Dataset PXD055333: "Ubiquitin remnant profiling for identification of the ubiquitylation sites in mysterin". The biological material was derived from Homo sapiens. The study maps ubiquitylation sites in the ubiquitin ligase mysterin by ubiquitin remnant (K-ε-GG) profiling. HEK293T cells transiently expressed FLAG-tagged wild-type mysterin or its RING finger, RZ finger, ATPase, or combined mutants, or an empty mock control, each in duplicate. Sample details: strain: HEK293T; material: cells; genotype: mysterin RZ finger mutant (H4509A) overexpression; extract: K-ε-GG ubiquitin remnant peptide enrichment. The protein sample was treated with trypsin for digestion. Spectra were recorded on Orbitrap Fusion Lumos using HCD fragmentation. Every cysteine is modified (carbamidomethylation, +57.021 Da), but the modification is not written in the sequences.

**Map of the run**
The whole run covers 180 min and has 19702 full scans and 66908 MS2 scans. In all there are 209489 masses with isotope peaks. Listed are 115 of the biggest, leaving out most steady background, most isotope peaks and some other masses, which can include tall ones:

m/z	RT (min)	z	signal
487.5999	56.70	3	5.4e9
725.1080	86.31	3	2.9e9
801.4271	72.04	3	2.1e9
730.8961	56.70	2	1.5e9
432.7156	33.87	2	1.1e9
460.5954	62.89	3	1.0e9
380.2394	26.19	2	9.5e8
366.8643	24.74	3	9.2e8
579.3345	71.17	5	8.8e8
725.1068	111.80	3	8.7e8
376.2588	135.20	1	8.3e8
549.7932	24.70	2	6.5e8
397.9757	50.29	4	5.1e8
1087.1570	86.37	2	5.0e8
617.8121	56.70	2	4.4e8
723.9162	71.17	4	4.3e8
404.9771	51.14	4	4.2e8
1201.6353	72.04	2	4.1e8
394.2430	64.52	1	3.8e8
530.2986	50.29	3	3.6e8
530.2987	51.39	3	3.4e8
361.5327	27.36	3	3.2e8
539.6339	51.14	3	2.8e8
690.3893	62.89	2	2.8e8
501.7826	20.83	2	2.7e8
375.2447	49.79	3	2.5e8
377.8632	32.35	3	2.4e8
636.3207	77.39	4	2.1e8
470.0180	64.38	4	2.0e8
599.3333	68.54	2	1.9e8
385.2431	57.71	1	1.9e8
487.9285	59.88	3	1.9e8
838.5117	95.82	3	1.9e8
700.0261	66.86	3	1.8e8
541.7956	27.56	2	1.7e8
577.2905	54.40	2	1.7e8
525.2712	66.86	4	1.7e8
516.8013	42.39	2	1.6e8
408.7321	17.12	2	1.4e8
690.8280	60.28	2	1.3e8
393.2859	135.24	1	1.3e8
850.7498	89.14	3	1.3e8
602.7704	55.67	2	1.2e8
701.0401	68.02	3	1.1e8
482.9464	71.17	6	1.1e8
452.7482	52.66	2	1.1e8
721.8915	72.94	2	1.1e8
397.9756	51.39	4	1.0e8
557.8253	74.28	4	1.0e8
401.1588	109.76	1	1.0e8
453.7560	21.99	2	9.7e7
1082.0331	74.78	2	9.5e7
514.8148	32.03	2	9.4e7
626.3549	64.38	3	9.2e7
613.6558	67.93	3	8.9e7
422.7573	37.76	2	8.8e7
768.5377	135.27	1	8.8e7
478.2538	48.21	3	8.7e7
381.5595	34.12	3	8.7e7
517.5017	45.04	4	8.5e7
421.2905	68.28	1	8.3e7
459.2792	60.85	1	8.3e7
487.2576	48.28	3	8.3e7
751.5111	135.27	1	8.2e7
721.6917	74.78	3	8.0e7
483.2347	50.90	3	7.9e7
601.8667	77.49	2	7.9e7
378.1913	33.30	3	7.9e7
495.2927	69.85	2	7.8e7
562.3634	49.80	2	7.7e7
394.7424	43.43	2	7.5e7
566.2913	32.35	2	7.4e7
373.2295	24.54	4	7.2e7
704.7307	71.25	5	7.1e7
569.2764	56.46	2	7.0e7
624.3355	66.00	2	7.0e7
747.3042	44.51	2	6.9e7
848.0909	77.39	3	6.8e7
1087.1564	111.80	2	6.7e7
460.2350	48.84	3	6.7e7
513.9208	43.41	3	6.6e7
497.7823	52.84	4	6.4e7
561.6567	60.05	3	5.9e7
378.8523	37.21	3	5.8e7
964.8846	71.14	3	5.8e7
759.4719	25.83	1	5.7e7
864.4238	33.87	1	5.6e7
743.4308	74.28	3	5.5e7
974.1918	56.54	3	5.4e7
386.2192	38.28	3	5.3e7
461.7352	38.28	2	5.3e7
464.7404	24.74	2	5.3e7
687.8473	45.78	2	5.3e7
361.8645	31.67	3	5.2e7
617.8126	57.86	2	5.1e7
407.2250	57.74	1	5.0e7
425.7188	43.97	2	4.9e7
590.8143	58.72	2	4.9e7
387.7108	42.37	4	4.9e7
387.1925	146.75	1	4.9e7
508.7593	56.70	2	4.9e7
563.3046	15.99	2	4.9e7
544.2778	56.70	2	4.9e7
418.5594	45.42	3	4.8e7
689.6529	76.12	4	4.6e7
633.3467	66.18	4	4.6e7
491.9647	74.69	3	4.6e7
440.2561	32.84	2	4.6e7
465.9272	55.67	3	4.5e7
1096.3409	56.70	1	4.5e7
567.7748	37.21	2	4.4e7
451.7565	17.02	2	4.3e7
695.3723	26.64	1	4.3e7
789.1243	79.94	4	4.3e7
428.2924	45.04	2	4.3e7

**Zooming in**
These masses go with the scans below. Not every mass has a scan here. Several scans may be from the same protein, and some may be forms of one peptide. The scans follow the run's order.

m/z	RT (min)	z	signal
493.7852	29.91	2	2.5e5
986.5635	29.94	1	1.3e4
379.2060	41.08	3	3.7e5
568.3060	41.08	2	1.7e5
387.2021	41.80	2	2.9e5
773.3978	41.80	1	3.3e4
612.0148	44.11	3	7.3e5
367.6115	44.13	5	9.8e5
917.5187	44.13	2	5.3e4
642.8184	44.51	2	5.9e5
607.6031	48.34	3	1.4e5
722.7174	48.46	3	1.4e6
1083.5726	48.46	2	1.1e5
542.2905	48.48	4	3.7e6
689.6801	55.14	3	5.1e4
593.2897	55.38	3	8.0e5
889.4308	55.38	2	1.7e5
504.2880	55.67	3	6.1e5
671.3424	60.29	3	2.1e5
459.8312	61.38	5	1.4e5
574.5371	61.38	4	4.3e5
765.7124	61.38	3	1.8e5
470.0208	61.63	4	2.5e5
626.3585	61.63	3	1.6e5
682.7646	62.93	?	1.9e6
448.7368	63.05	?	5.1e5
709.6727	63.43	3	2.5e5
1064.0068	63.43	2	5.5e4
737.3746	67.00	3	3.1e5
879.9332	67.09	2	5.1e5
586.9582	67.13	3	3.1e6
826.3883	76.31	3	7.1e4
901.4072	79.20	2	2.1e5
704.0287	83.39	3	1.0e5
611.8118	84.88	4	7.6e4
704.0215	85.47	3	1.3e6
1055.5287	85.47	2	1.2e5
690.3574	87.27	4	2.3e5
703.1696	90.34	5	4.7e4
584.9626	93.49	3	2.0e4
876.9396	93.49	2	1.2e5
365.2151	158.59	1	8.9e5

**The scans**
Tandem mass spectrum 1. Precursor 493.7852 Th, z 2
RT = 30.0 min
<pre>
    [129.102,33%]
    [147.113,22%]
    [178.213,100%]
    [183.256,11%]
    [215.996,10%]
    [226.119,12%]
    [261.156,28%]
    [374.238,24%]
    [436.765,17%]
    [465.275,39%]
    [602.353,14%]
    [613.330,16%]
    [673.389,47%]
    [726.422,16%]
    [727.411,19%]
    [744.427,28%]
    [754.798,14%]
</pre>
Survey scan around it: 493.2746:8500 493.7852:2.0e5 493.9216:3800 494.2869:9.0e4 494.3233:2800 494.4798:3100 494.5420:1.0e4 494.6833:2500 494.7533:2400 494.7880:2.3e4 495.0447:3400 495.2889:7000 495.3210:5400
Putative peptide: K[GG]AAEVLNK
Confidence: 99%
Identified fragments: y1-18 at 129.102, y1 at 147.113, y2 at 261.156, y3 at 374.238, y5 at 602.353, b5 at 613.330, y6 at 673.389, b6 at 726.422, y7 at 744.427

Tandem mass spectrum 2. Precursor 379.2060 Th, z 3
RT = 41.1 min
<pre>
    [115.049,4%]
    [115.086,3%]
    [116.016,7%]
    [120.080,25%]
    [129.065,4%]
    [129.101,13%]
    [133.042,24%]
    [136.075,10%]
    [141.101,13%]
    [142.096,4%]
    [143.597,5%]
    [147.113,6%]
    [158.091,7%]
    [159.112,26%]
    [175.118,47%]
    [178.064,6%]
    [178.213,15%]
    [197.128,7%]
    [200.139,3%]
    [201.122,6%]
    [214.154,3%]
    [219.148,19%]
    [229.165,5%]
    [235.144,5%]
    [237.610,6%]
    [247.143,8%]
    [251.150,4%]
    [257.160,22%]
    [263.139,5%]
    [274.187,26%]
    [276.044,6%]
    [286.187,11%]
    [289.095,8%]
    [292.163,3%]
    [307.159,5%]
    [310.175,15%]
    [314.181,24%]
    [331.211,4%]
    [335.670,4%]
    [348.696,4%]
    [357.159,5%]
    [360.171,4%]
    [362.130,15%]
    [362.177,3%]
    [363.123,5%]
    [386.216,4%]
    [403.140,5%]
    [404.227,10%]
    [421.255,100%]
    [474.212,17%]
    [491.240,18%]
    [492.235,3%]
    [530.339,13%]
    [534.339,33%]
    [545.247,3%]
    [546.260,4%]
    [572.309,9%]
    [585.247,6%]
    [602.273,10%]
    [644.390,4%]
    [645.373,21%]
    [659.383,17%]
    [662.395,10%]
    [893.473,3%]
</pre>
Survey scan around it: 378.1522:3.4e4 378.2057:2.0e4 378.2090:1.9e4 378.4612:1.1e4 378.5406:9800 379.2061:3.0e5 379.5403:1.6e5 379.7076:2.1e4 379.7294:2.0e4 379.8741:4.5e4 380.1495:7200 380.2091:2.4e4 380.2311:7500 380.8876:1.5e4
Putative peptide: K[GG]ACQIFVR
Confidence: 99%
Identified fragments: imm. F at 120.080, imm. C(cam) at 133.042, y1-17 at 158.091, y1 at 175.118, internal FV-28 at 219.148, b3^2+ at 237.610, internal FV at 247.143, y2-17 at 257.160, y2 at 274.187, a2 at 286.187, internal CQ at 289.095, b2 at 314.181, y3-17 at 404.227, y3 at 421.255, b3 at 474.212, y4 at 534.339, b4-17 at 585.247, b4 at 602.273, y5-17 at 645.373, y5 at 662.395, y7 at 893.473

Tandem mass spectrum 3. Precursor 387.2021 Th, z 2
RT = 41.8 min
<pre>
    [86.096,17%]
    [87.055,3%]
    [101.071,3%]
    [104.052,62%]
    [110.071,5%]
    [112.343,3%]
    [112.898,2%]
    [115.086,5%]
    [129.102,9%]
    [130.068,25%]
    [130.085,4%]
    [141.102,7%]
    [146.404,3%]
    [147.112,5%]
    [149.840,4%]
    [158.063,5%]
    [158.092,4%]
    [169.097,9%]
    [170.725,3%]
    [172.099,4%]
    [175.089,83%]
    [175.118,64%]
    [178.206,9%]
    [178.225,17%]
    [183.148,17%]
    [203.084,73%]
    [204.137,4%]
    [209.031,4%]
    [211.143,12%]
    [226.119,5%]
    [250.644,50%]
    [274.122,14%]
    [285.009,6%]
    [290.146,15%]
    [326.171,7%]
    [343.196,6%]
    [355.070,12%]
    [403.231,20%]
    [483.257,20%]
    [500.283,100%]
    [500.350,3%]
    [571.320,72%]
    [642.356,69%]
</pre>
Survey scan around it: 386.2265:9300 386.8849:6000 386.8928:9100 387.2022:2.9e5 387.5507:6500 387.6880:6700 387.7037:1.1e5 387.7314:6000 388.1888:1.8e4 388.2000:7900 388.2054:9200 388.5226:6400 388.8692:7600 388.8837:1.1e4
Putative peptide: MAAPIDR
Confidence: 95%
Identified fragments: imm. L/I at 86.096, imm. M at 104.052, internal AP-28 at 141.102, y1-17 at 158.092, internal AP at 169.097, a2 at 175.089, y1 at 175.118, internal PI-28 at 183.148, b2 at 203.084, internal PI at 211.143, y4^2+ at 250.644, b3 at 274.122, y2 at 290.146, internal PID at 326.171, y3 at 403.231, y4-17 at 483.257, y4 at 500.283, y5 at 571.320, y6 at 642.356

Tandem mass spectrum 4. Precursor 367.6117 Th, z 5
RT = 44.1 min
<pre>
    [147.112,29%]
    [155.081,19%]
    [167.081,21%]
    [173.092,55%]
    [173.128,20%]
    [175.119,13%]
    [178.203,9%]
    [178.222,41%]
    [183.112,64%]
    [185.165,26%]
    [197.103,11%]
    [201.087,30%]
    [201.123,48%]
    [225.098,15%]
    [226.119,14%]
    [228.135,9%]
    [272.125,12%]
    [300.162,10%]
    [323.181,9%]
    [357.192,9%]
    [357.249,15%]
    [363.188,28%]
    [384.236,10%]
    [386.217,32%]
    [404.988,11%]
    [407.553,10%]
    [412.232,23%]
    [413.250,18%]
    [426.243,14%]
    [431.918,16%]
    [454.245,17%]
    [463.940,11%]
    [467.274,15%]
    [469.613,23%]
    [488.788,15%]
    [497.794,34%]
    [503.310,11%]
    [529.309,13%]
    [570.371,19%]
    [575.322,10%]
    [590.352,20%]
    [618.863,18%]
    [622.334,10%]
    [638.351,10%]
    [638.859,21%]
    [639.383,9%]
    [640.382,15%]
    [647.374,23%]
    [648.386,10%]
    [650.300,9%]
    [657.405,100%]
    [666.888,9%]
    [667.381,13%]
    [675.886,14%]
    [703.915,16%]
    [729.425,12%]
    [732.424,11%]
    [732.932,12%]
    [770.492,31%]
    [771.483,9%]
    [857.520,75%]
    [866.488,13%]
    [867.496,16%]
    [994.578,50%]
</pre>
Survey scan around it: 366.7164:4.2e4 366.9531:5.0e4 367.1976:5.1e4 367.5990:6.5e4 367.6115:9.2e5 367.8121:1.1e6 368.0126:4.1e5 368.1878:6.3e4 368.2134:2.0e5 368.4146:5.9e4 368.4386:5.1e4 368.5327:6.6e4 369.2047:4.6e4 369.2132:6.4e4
Putative peptide: AAEVLNK[GG]HSLSGRPLK
Confidence: 99%
Identified fragments: y1 at 147.112, b3 at 272.125, y3 at 357.249, y9-18^2+ at 488.788, y9^2+ at 497.794, y5 at 570.371, y10^2+ at 618.863, y6-17 at 640.382, y6 at 657.405, y11-18^2+ at 666.888, y11-17^2+ at 667.381, y11^2+ at 675.886, y12^2+ at 732.424, y12^2+ iso1 at 732.932, y7 at 770.492, y8 at 857.520, y9 at 994.578

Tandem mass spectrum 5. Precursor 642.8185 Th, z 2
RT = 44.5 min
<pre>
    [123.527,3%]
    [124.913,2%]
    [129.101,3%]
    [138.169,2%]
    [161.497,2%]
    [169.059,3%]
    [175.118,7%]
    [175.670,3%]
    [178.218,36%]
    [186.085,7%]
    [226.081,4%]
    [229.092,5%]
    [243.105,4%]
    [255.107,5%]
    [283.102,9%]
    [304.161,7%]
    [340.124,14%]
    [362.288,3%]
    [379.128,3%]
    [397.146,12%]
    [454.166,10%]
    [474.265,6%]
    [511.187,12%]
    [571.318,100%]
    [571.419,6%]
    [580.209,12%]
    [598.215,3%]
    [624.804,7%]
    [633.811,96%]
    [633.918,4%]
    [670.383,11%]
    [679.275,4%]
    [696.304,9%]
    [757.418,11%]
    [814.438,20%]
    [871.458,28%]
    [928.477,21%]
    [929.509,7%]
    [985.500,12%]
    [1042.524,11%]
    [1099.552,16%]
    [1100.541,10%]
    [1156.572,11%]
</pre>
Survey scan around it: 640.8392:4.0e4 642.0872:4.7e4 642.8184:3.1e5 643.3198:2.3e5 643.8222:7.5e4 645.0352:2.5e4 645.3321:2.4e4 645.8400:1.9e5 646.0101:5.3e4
Putative peptide: QGGGGGGGSVPGIER
Confidence: 99%
Identified fragments: b2-17 at 169.059, y1 at 175.118, b2 at 186.085, b3-17 at 226.081, internal GGGG at 229.092, b3 at 243.105, b4-17 at 283.102, y2 at 304.161, b5-17 at 340.124, b6-17 at 397.146, b7-17 at 454.166, y4 at 474.265, b8-17 at 511.187, y5 at 571.318, b9-17 at 598.215, precursor-18^2+ at 633.811, y6 at 670.383, b10-18 at 696.304, y7 at 757.418, y8 at 814.438, y9 at 871.458, y10 at 928.477, y11 at 985.500, y12 at 1042.524, y13 at 1099.552, y14 at 1156.572

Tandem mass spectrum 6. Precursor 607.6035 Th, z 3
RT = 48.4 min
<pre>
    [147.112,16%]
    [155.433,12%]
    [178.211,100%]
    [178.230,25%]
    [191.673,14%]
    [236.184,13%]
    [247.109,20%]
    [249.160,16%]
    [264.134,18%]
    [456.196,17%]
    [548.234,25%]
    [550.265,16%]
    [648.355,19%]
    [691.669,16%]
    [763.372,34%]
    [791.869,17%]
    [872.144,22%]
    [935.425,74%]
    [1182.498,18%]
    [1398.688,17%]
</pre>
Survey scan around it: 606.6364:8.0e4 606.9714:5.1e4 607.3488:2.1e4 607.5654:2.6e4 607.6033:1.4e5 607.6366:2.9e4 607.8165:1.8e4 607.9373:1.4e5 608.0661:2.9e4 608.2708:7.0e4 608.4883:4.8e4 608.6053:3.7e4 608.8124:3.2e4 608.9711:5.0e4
Putative peptide: QYYLASCGDDCK[GG]VK
Confidence: 85%
Other contenders: other, probability 15%
Identified fragments: y1 at 147.112, a2 at 264.134, y8^2+ at 548.234, b4-18 at 550.265, y4 at 648.355, y5 at 763.372, y7 at 935.425, y9 at 1182.498

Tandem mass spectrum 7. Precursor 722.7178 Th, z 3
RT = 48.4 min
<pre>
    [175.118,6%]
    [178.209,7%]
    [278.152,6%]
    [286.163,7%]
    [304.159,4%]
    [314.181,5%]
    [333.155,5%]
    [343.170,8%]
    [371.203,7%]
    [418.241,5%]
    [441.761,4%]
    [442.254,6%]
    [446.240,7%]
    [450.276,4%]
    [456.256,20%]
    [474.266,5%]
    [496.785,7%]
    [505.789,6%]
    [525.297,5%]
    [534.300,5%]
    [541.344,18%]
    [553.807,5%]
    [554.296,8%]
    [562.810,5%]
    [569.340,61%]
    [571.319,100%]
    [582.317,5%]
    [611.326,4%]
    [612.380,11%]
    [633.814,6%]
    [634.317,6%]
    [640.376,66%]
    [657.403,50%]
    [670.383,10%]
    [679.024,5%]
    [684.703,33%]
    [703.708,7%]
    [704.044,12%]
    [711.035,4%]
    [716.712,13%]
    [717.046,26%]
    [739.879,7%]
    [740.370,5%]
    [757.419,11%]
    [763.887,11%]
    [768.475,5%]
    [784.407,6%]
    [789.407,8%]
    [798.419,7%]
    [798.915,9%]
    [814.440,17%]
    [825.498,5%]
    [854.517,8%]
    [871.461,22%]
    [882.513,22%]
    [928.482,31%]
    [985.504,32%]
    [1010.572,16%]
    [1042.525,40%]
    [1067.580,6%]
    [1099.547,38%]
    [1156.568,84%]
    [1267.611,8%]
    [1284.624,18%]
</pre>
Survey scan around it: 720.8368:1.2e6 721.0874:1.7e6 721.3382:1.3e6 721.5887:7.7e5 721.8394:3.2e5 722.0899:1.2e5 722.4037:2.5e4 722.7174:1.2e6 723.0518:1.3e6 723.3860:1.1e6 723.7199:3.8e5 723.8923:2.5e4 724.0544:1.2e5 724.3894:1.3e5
Compared with scan 5, this peptide measures about 881.51 Da heavier. Shared peaks include that scan's y7, y8, y9, y10, y11, y12, y13 and y14.
Putative peptide: RGEIIAK[GG]QGGGGGGGSVPGIER
Confidence: 99%
Identified fragments: y1 at 175.118, y5^2+ at 286.163, y2 at 304.159, internal AK[GG] at 314.181, b3 at 343.170, internal K[GG]Q at 371.203, b7^2+ at 441.761, b4 at 456.256, y4 at 474.266, b8-18^2+ at 496.785, b8^2+ at 505.789, b9-18^2+ at 525.297, b9^2+ at 534.300, a5 at 541.344, b10-18^2+ at 553.807, y5-17 at 554.296, b10^2+ at 562.810, b5 at 569.340, y5 at 571.319, b11-18^2+ at 582.317, a6 at 612.380, y15-18^2+ at 633.814, y15-18^2+ iso1 at 634.317, b6 at 640.376, y6 at 670.383, precursor-18^3+ at 716.712, precursor-17^3+ at 717.046, b16-18^2+ at 739.879, b16-17^2+ at 740.370, y7 at 757.419, y16^2+ at 763.887, b17-18^2+ at 789.407, b17^2+ at 798.419, b17^2+ iso1 at 798.915, y8 at 814.440, a7 at 854.517, y9 at 871.461, b7 at 882.513, y10 at 928.482, y11 at 985.504, b8 at 1010.572, y12 at 1042.525, y13 at 1099.547, y14 at 1156.568, y15-17 at 1267.611, y15 at 1284.624

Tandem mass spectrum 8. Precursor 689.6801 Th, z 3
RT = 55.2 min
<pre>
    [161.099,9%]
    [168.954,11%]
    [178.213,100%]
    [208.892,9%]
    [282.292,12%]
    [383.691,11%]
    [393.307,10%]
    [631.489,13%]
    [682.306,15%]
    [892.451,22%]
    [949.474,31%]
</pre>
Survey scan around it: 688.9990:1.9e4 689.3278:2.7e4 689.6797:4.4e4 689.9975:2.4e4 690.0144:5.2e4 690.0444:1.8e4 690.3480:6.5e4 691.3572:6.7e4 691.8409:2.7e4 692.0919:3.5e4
Putative peptide: QK[GG]NAYIGTQGPLENTYR
Confidence: 60%
Other contenders: other, probability 40%
Identified fragments: y5 at 682.306, y7 at 892.451, y8 at 949.474

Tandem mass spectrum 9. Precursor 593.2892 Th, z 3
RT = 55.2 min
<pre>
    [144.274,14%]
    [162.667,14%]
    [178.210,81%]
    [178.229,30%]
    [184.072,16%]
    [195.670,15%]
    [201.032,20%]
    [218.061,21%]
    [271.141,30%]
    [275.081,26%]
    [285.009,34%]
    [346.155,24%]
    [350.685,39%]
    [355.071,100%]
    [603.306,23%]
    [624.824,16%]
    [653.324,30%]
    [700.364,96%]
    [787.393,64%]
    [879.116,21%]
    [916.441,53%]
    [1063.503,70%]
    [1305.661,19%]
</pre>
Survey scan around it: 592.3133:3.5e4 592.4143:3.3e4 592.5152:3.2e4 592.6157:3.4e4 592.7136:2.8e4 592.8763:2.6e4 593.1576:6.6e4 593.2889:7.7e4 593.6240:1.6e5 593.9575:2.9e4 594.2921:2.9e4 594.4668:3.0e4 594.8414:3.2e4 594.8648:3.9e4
Putative peptide: GCGVVK[GG]FESPEVAER
Confidence: 99%
Identified fragments: b2 at 218.061, b3 at 275.081, y6^2+ at 350.685, y5 at 603.306, y10^2+ at 653.324, y6 at 700.364, y7 at 787.393, y8 at 916.441, y9 at 1063.503, y10 at 1305.661

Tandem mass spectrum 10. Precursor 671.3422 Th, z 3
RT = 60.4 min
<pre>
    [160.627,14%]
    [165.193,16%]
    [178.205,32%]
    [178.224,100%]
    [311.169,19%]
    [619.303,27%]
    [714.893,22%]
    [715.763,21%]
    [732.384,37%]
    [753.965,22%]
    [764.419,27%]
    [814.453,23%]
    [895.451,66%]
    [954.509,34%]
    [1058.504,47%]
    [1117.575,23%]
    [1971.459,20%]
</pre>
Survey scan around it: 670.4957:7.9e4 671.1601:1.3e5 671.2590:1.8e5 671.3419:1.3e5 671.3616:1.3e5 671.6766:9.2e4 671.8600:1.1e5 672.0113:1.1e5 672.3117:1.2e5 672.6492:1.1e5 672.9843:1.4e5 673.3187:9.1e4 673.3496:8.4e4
Putative peptide: K[GG]YGKSLYYYIQQDTK
Confidence: 55%
Other contenders: KYGK[GG]SLYYYIQQDTK, probability 30%
Localization is not certain.
Identified fragments (top candidate): y5 at 619.303, y6 at 732.384, y7 at 895.451, b7 at 954.509, y8 at 1058.504, b8 at 1117.575

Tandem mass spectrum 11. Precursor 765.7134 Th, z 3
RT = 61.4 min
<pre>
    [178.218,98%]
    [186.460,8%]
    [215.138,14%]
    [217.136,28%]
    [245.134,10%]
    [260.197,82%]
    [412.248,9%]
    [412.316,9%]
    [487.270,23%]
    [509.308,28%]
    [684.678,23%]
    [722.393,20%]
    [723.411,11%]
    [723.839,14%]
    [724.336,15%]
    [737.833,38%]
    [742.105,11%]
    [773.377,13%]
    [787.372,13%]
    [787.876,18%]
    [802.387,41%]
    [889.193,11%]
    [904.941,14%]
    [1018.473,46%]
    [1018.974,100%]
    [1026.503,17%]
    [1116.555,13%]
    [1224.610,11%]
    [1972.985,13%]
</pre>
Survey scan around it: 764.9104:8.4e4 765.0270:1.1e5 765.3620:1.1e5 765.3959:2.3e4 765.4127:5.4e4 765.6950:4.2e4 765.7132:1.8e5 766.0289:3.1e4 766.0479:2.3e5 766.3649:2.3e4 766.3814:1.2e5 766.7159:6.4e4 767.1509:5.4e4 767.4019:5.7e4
Putative peptide: MLK[GG]DKFNECGHVLYADIK
Confidence: 90%
Identified fragments: a2 at 217.136, b2 at 245.134, y2 at 260.197, b3 at 487.270, b11^2+ at 737.833, b12^2+ at 787.372, b12^2+ iso1 at 787.876, y15^2+ at 904.941, b16^2+ at 1018.473, b16^2+ iso1 at 1018.974

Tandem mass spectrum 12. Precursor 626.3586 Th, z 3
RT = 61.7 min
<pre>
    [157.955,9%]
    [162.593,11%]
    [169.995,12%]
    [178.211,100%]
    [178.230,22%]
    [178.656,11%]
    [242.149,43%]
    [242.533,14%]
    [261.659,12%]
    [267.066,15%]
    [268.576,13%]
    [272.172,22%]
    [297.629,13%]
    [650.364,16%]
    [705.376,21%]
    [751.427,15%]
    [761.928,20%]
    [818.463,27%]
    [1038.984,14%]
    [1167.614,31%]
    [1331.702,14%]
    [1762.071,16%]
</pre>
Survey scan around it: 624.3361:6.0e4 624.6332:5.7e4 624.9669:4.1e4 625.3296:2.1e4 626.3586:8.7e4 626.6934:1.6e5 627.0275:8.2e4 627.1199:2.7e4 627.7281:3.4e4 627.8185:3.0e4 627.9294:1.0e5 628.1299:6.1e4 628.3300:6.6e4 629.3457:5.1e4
Putative peptide: IQILK[GG]TSEVTQHLPR
Confidence: 99%
Identified fragments: b2 at 242.149, y4^2+ at 261.659, y2 at 272.172, y5 at 650.364, y11^2+ at 705.376, y6 at 751.427, y12^2+ at 761.928, y13^2+ at 818.463, y10 at 1167.614

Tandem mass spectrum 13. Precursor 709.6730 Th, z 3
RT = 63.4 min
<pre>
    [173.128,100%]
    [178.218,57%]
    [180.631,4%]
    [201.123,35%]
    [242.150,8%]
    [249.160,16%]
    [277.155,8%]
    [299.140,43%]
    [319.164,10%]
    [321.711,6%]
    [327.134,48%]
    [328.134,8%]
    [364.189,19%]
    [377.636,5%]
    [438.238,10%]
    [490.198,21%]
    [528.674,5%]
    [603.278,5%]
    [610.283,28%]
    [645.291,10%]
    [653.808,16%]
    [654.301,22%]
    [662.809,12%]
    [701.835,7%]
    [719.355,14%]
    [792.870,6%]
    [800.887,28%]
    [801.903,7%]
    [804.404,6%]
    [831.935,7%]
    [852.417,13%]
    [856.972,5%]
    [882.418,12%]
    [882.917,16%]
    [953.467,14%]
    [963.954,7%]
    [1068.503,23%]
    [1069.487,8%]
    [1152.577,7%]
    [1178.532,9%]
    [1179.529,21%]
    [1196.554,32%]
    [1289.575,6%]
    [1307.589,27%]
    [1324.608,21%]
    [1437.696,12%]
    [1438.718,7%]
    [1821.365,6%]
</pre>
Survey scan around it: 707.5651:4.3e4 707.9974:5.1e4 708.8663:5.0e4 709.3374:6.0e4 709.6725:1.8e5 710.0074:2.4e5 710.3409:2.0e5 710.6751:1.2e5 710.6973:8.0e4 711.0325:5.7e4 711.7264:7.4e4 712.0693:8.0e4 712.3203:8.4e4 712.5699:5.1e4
Putative peptide: SLYYYIQQDTK[GG]GDYQK
Confidence: 99%
Identified fragments: a2 at 173.128, b2 at 201.123, internal IQ at 242.150, internal LY-28 at 249.160, internal LY at 277.155, internal YY-28 at 299.140, internal YY at 327.134, b3 at 364.189, y3 at 438.238, internal YYY at 490.198, internal LYYY at 603.278, y5 at 610.283, y10-18^2+ at 653.808, y10-17^2+ at 654.301, y10^2+ at 662.809, y11^2+ at 719.355, y12^2+ at 800.887, y6 at 852.417, y13^2+ at 882.418, y13^2+ iso1 at 882.917, y7 at 953.467, y14^2+ at 963.954, y8 at 1068.503, y9-18 at 1178.532, y9-17 at 1179.529, y9 at 1196.554, y10-17 at 1307.589, y10 at 1324.608, y11 at 1437.696

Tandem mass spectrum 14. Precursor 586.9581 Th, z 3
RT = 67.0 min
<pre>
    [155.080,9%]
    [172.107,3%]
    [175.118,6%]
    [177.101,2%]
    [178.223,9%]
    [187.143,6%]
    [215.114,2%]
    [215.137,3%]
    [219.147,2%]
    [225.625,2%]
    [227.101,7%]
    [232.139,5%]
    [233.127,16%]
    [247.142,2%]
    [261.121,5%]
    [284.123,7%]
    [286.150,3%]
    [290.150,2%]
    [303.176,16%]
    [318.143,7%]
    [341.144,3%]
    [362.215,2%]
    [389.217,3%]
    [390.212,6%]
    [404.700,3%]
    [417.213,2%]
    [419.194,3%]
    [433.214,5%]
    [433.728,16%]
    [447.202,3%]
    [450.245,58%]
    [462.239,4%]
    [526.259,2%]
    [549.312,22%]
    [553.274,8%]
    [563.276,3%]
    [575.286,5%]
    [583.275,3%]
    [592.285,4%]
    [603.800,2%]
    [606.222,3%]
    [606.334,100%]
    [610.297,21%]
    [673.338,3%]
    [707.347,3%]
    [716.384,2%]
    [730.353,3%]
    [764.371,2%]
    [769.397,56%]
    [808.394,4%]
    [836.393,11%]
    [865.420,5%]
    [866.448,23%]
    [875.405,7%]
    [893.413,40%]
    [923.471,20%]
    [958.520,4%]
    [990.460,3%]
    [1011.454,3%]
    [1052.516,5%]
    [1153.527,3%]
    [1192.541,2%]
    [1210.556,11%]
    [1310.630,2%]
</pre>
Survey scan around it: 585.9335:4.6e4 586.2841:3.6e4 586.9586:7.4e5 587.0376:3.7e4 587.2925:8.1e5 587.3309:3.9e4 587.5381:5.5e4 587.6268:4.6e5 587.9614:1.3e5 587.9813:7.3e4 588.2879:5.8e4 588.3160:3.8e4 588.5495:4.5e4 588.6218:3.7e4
Putative peptide: K[GG]FYGPEGPYGVFAGR
Confidence: 99%
Identified fragments: internal GP at 155.080, y1 at 175.118, y2-17 at 215.114, internal VF-28 at 219.147, y4^2+ at 225.625, internal PE at 227.101, y2 at 232.139, internal PY-28 at 233.127, internal VF at 247.142, internal PY at 261.121, internal GPE at 284.123, y3-17 at 286.150, y3 at 303.176, internal YGP at 318.143, internal GPEG at 341.144, a2 at 362.215, b2 at 390.212, internal PYGV at 417.213, y4-17 at 433.214, y8^2+ at 433.728, y4 at 450.245, y9^2+ at 462.239, y5 at 549.312, b3 at 553.274, y11^2+ at 575.286, b4-18 at 592.285, y12^2+ at 603.800, y6 at 606.334, b4 at 610.297, b5 at 707.347, b13^2+ at 764.371, y7 at 769.397, a6 at 808.394, b6 at 836.393, a7 at 865.420, y8 at 866.448, b7-18 at 875.405, b7 at 893.413, y9 at 923.471, b8 at 990.460, y10 at 1052.516, b9 at 1153.527, b10-18 at 1192.541, b10 at 1210.556

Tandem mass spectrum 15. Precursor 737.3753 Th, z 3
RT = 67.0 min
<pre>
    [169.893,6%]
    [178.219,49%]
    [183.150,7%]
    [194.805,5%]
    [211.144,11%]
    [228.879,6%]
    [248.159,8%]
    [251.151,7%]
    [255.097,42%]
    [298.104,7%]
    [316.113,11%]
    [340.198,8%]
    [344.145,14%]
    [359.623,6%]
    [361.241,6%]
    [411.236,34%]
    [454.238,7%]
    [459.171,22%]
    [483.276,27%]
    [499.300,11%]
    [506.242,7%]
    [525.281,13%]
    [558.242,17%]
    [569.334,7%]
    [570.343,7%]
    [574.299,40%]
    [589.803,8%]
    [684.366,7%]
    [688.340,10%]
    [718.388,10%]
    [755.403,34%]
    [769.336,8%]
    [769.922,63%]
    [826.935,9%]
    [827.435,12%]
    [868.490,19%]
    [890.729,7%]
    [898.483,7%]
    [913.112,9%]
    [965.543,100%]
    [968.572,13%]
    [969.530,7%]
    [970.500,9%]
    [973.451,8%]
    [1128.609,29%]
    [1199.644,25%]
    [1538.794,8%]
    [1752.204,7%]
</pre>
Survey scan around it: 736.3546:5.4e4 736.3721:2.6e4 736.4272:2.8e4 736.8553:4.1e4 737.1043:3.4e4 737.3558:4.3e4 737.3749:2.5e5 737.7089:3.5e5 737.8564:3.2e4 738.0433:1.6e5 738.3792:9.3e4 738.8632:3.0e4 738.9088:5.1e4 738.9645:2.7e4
Putative peptide: [Acetyl]-TEADVNPK[GG]AYPLADAHLTK
Confidence: 99%
Identified fragments: internal PL-28 at 183.150, internal PL at 211.144, y2 at 248.159, internal HL at 251.151, b2-18 at 255.097, internal EAD-18 at 298.104, internal EAD at 316.113, internal PK[GG] at 340.198, b3 at 344.145, y3 at 361.241, internal PK[GG]A at 411.236, internal NPK[GG] at 454.238, b4 at 459.171, y9^2+ at 483.276, b8^2+ at 506.242, internal NPK[GG]A at 525.281, b5 at 558.242, y5 at 569.334, internal PK[GG]AY at 574.299, y6 at 684.366, y7 at 755.403, b7 at 769.336, y13^2+ at 769.922, y14^2+ at 826.935, y14^2+ iso1 at 827.435, y8 at 868.490, y9 at 965.543, y10 at 1128.609, y11 at 1199.644

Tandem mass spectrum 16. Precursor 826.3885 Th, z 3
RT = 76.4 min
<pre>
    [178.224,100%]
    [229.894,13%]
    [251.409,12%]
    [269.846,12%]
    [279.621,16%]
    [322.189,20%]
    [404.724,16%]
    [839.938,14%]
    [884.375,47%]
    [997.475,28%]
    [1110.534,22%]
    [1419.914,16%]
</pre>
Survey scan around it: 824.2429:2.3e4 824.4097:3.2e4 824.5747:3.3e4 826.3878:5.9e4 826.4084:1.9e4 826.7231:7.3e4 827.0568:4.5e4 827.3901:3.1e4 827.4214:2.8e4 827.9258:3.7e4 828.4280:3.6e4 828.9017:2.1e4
Putative peptide: EMYKTDLEK[GG]DIISDTSGDFR
Confidence: 35%
Other contenders: EMYK[GG]TDLEKDIISDTSGDFR, probability 25%; other, probability 40%
Localization is not certain.
Identified fragments (top candidate): y2 at 322.189, y8 at 884.375, y9 at 997.475, y10 at 1110.534

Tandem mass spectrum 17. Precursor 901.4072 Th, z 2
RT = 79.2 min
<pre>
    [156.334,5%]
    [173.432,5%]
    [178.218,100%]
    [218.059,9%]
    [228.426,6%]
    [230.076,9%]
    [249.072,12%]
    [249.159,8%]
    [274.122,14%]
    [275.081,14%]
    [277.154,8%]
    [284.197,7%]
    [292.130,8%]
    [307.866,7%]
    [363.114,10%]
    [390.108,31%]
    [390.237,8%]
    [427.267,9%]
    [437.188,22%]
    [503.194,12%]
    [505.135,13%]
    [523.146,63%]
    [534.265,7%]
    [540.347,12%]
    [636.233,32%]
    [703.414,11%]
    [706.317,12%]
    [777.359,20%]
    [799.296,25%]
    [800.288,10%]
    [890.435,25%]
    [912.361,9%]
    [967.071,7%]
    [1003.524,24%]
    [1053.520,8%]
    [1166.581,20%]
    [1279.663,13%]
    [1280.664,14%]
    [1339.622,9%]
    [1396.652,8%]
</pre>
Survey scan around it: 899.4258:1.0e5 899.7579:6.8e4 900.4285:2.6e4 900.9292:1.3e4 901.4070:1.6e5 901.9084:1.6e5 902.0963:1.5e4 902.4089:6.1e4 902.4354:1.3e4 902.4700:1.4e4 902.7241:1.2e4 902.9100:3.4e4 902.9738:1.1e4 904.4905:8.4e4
Putative peptide: GDYQK[GG]ALLYLCGGDD
Confidence: 99%
Identified fragments: internal CG at 218.059, internal GGD at 230.076, y2 at 249.072, internal LY-28 at 249.159, internal LC at 274.122, internal CGG at 275.081, internal LY at 277.154, internal YQ at 292.130, y4 at 363.114, internal CGGD at 390.108, internal LLY at 390.237, internal K[GG]AL at 427.267, internal YLC at 437.188, y5-18 at 505.135, y5 at 523.146, internal YQK[GG] at 534.265, internal K[GG]ALL at 540.347, y6 at 636.233, b5 at 706.317, b6 at 777.359, y7 at 799.296, b7 at 890.435, b8 at 1003.524, b9 at 1166.581, b10 at 1279.663, b10 iso1 at 1280.664

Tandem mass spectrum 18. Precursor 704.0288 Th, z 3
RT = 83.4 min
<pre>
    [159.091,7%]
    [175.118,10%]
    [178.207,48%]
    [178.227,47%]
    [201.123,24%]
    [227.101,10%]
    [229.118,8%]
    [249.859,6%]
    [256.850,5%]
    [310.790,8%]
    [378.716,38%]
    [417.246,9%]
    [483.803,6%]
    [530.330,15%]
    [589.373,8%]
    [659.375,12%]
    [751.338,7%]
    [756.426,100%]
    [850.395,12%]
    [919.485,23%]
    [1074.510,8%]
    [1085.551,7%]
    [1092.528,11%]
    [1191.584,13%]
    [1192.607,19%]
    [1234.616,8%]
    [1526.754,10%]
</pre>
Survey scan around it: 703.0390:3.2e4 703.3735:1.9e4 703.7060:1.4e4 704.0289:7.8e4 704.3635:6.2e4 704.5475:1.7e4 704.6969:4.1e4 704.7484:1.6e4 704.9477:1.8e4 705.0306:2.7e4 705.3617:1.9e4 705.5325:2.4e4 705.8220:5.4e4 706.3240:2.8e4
Putative peptide: DIIK[GG]EYTDVYPEIIER
Confidence: 99%
Identified fragments: y1 at 175.118, a2 at 201.123, internal PE at 227.101, b2 at 229.118, y6^2+ at 378.716, y3 at 417.246, y4 at 530.330, y5 at 659.375, y6 at 756.426, y7 at 919.485, b8-18 at 1074.510, b8 at 1092.528, b9 at 1191.584, y10 at 1234.616, y12 at 1526.754

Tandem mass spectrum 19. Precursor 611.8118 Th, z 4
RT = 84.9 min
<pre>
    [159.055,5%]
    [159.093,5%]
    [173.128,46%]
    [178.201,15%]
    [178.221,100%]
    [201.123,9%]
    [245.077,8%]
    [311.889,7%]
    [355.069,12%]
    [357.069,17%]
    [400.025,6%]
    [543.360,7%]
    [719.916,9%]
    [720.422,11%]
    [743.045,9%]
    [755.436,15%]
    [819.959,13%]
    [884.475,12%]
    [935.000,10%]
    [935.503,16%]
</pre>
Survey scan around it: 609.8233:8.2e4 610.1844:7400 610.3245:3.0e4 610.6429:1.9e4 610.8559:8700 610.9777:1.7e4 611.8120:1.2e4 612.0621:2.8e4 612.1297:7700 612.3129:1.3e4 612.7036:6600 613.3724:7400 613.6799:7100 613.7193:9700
Putative peptide: SIEDMTEEAFQK[GG]HIQALAIR
Confidence: 90%
Identified fragments: a2 at 173.128, b2 at 201.123, y5 at 543.360, y11^2+ at 719.916, y11^2+ iso1 at 720.422, y12^2+ at 755.436, y13^2+ at 819.959, y14^2+ at 884.475, y15^2+ at 935.000, y15^2+ iso1 at 935.503

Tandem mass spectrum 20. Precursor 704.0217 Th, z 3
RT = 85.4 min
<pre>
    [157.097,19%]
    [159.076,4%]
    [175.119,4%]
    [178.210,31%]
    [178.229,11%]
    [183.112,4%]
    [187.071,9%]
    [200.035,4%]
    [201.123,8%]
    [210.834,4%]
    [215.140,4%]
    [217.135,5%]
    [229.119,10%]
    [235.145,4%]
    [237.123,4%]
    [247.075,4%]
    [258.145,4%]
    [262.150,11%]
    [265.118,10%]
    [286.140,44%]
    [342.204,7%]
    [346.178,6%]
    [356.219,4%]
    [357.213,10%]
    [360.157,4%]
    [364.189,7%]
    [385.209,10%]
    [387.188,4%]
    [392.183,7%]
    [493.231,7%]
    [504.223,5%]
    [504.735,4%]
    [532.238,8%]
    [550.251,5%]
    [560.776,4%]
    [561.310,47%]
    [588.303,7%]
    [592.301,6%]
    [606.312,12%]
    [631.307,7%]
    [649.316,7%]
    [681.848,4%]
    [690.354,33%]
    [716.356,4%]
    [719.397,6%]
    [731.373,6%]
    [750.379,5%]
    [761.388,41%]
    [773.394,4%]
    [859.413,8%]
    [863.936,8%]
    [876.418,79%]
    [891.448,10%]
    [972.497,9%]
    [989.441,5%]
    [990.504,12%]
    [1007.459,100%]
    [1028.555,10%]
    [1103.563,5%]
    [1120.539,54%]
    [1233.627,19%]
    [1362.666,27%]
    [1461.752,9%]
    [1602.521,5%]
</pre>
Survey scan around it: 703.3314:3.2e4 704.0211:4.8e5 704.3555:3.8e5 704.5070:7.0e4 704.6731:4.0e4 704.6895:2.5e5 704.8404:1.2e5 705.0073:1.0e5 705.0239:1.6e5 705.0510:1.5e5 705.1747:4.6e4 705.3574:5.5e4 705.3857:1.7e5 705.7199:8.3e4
Putative peptide: VGEVTYVELLMDAEGK[GG]SR
Confidence: 99%
Identified fragments: b2 at 157.097, internal GE-28 at 159.076, y1 at 175.119, internal VT-18 at 183.112, internal GE at 187.071, internal VT at 201.123, internal EV at 229.119, internal TY-28 at 237.123, internal MD at 247.075, a3 at 258.145, y2 at 262.150, internal TY at 265.118, b3 at 286.140, internal VEL at 342.204, internal VTY-18 at 346.178, internal ELL at 356.219, a4 at 357.213, internal LMD at 360.157, internal VTY at 364.189, b4 at 385.209, internal GEVT at 387.188, internal YVE at 392.183, internal EVTY at 493.231, y9^2+ at 560.776, y4 at 561.310, b6-18 at 631.307, b6 at 649.316, y5 at 690.354, y12^2+ at 731.373, y6 at 761.388, b8-18 at 859.413, y7 at 876.418, b9-18 at 972.497, y8-18 at 989.441, b9 at 990.504, y8 at 1007.459, y9 at 1120.539, y10 at 1233.627, y11 at 1362.666, y12 at 1461.752

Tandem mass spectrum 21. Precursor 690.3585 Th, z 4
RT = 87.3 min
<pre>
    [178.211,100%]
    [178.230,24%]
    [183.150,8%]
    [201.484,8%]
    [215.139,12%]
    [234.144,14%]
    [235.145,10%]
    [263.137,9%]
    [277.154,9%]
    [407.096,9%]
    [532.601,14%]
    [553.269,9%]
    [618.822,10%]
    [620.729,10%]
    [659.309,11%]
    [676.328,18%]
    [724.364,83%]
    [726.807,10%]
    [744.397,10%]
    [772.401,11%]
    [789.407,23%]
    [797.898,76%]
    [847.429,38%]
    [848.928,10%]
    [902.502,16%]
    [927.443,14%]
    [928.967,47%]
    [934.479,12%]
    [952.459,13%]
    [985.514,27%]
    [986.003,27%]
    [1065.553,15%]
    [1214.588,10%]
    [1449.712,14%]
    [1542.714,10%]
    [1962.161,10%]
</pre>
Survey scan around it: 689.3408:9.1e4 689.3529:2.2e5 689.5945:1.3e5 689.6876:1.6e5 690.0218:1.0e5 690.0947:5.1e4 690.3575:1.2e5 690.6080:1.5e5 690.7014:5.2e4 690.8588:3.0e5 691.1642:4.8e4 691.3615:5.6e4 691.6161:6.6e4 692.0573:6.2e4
Putative peptide: LGDLNYLIYVFPDRPK[GG]DEVYSK
Confidence: 90%
Identified fragments: y2 at 234.144, internal YV-28 at 235.145, internal YV at 263.137, internal YL at 277.154, b6-17 at 659.309, b6 at 676.328, y11^2+ at 724.364, b7-17 at 772.401, b7 at 789.407, y12^2+ at 797.898, y13^2+ at 847.429, b8 at 902.502, y14^2+ at 928.967, y15^2+ at 985.514, b9 at 1065.553

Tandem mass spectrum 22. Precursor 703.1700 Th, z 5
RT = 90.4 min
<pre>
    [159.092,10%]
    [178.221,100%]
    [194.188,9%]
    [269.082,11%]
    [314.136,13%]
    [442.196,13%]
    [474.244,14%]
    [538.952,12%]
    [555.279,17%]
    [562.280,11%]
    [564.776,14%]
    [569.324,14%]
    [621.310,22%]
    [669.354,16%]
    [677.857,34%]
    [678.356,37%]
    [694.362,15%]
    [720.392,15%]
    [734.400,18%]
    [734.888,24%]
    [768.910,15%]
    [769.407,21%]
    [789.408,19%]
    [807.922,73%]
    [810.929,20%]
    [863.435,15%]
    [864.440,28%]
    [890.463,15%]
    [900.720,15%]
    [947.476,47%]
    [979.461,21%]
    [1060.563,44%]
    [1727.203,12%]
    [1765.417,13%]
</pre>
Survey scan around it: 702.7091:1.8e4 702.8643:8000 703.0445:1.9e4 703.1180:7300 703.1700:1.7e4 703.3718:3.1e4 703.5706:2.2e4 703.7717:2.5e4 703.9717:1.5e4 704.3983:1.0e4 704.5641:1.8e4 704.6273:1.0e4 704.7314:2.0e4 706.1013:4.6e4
Putative peptide: EIDKNDHLYILLSTLEPTDAGILGTTK[GG]DSPK
Confidence: 75%
Other contenders: EIDKNDHLYILLSTLEPTDAGILGTTKDSPK[GG], probability 10%
Localization is not certain.
Identified fragments (top candidate): internal PTD at 314.136, internal PTDAG at 442.196, y8^2+ at 474.244, y15^3+ at 538.952, internal PTDAGI at 555.279, b9^2+ at 564.776, b10^2+ at 621.310, b11^2+ at 677.857, b11^2+ iso1 at 678.356, b12^2+ at 734.400, b13-18^2+ at 768.910, b13-17^2+ at 769.407, y6 at 789.408, y15^2+ at 807.922, y16-18^2+ at 863.435, y7 at 890.463, y8 at 947.476, y9 at 1060.563

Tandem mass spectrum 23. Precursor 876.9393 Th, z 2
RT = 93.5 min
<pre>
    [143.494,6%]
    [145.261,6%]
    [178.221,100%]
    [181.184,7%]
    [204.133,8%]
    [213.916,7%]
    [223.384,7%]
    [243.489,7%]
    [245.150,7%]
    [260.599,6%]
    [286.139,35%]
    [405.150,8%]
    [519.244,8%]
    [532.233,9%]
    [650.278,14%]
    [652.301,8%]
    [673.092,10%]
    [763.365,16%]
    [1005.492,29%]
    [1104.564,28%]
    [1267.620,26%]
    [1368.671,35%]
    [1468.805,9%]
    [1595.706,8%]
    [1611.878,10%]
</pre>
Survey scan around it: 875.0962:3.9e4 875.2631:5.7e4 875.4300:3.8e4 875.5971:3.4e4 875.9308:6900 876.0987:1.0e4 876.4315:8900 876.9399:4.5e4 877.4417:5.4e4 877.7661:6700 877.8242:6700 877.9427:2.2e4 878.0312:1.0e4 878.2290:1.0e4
Compared with scan 20, the neutral mass is about 357.18 Da lighter. Shared peaks include that scan's b3. Moved by the same mass: scan 20's y4 to 204.133 (y2 here), y7 to 519.244 (y5 here), y8 to 650.278 (y6 here), y9 to 763.365 (y7 here), y11 to 1005.492 (y9 here).
Putative peptide: VGEVTYVELLMDAEGK
Confidence: 99%
Identified fragments: y2 at 204.133, b3 at 286.139, y5 at 519.244, y6 at 650.278, y7 at 763.365, y9 at 1005.492, y10 at 1104.564, y11 at 1267.620, y12 at 1368.671

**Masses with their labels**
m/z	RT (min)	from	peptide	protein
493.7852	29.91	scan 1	K[GG]AAEVLNK	HNRNPM
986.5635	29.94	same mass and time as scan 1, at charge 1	K[GG]AAEVLNK	HNRNPM
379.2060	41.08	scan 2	K[GG]ACQIFVR	HNRNPM
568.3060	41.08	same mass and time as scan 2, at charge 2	K[GG]ACQIFVR	HNRNPM
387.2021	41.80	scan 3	MAAPIDR	HNRNPM
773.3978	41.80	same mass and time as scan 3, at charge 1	MAAPIDR	HNRNPM
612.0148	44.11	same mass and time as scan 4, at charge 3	AAEVLNK[GG]HSLSGRPLK	HNRNPM
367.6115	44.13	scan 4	AAEVLNK[GG]HSLSGRPLK	HNRNPM
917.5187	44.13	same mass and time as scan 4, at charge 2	AAEVLNK[GG]HSLSGRPLK	HNRNPM
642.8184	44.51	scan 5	QGGGGGGGSVPGIER	HNRNPM
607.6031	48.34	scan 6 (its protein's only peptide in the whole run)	QYYLASCGDDCK[GG]VK	EIPR1 (rests on one peptide)
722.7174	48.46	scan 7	RGEIIAK[GG]QGGGGGGGSVPGIER	HNRNPM
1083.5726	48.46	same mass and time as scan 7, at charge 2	RGEIIAK[GG]QGGGGGGGSVPGIER	HNRNPM
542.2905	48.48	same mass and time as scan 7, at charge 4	RGEIIAK[GG]QGGGGGGGSVPGIER	HNRNPM
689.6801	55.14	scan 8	QK[GG]NAYIGTQGPLENTYR (uncertain)	PTPN9, if the peptide is right
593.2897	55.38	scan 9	GCGVVK[GG]FESPEVAER	HNRNPM
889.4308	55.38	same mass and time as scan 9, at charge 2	GCGVVK[GG]FESPEVAER	HNRNPM
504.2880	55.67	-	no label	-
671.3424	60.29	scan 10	K[GG]YGKSLYYYIQQDTK (site uncertain)	ANXA2 (or a close relative)
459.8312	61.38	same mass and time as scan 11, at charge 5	MLK[GG]DKFNECGHVLYADIK	HNRNPM
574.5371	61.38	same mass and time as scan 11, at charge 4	MLK[GG]DKFNECGHVLYADIK	HNRNPM
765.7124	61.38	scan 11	MLK[GG]DKFNECGHVLYADIK	HNRNPM
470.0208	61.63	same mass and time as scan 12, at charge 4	IQILK[GG]TSEVTQHLPR	PTPN9
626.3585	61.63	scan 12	IQILK[GG]TSEVTQHLPR	PTPN9
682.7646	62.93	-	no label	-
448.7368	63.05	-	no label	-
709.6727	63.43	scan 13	SLYYYIQQDTK[GG]GDYQK	ANXA2 (or a close relative)
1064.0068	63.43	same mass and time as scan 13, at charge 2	SLYYYIQQDTK[GG]GDYQK	ANXA2 (or a close relative)
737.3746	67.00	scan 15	[Acetyl]-TEADVNPK[GG]AYPLADAHLTK	SNU13
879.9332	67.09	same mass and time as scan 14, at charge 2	K[GG]FYGPEGPYGVFAGR	PGRMC1
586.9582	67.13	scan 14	K[GG]FYGPEGPYGVFAGR	PGRMC1
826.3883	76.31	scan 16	EMYKTDLEK[GG]DIISDTSGDFR (only a guess)	ANXA2 (or a close relative), if the peptide is right
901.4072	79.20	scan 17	GDYQK[GG]ALLYLCGGDD	ANXA2 (or a close relative)
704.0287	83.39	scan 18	DIIK[GG]EYTDVYPEIIER	MAGED2
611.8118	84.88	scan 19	SIEDMTEEAFQK[GG]HIQALAIR	IDE
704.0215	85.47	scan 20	VGEVTYVELLMDAEGK[GG]SR	HNRNPM
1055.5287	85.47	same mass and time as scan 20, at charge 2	VGEVTYVELLMDAEGK[GG]SR	HNRNPM
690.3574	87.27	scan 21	LGDLNYLIYVFPDRPK[GG]DEVYSK	STAT5B
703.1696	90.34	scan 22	EIDKNDHLYILLSTLEPTDAGILGTTK[GG]DSPK (site uncertain)	MAGED2
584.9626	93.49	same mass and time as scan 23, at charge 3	VGEVTYVELLMDAEGK	HNRNPM
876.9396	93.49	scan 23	VGEVTYVELLMDAEGK	HNRNPM
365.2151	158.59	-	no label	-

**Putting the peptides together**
- Scans 1, 2, 3, 4, 5, 7, 9, 11, 20 and 23: 10 peptides of Heterogeneous nuclear ribonucleoprotein M (HNRNPM, P52272). These scans cover residues 95-112, 127-143, 382-403, 497-503, 651-658, 668-685 and 693-707 of its 730 residues.
- Scans 10, 13 and 17: 3 peptides of Annexin A2 (ANXA2, P07355). These scans cover residues 310-339 of its 339 residues. Each could also come from a close relative. Scan 16 may belong here too.
- Scans 18 and 22: 2 peptides of Melanoma-associated antigen D2 (MAGED2, Q9UNF1). These scans cover residues 308-323 and 338-368 of its 606 residues.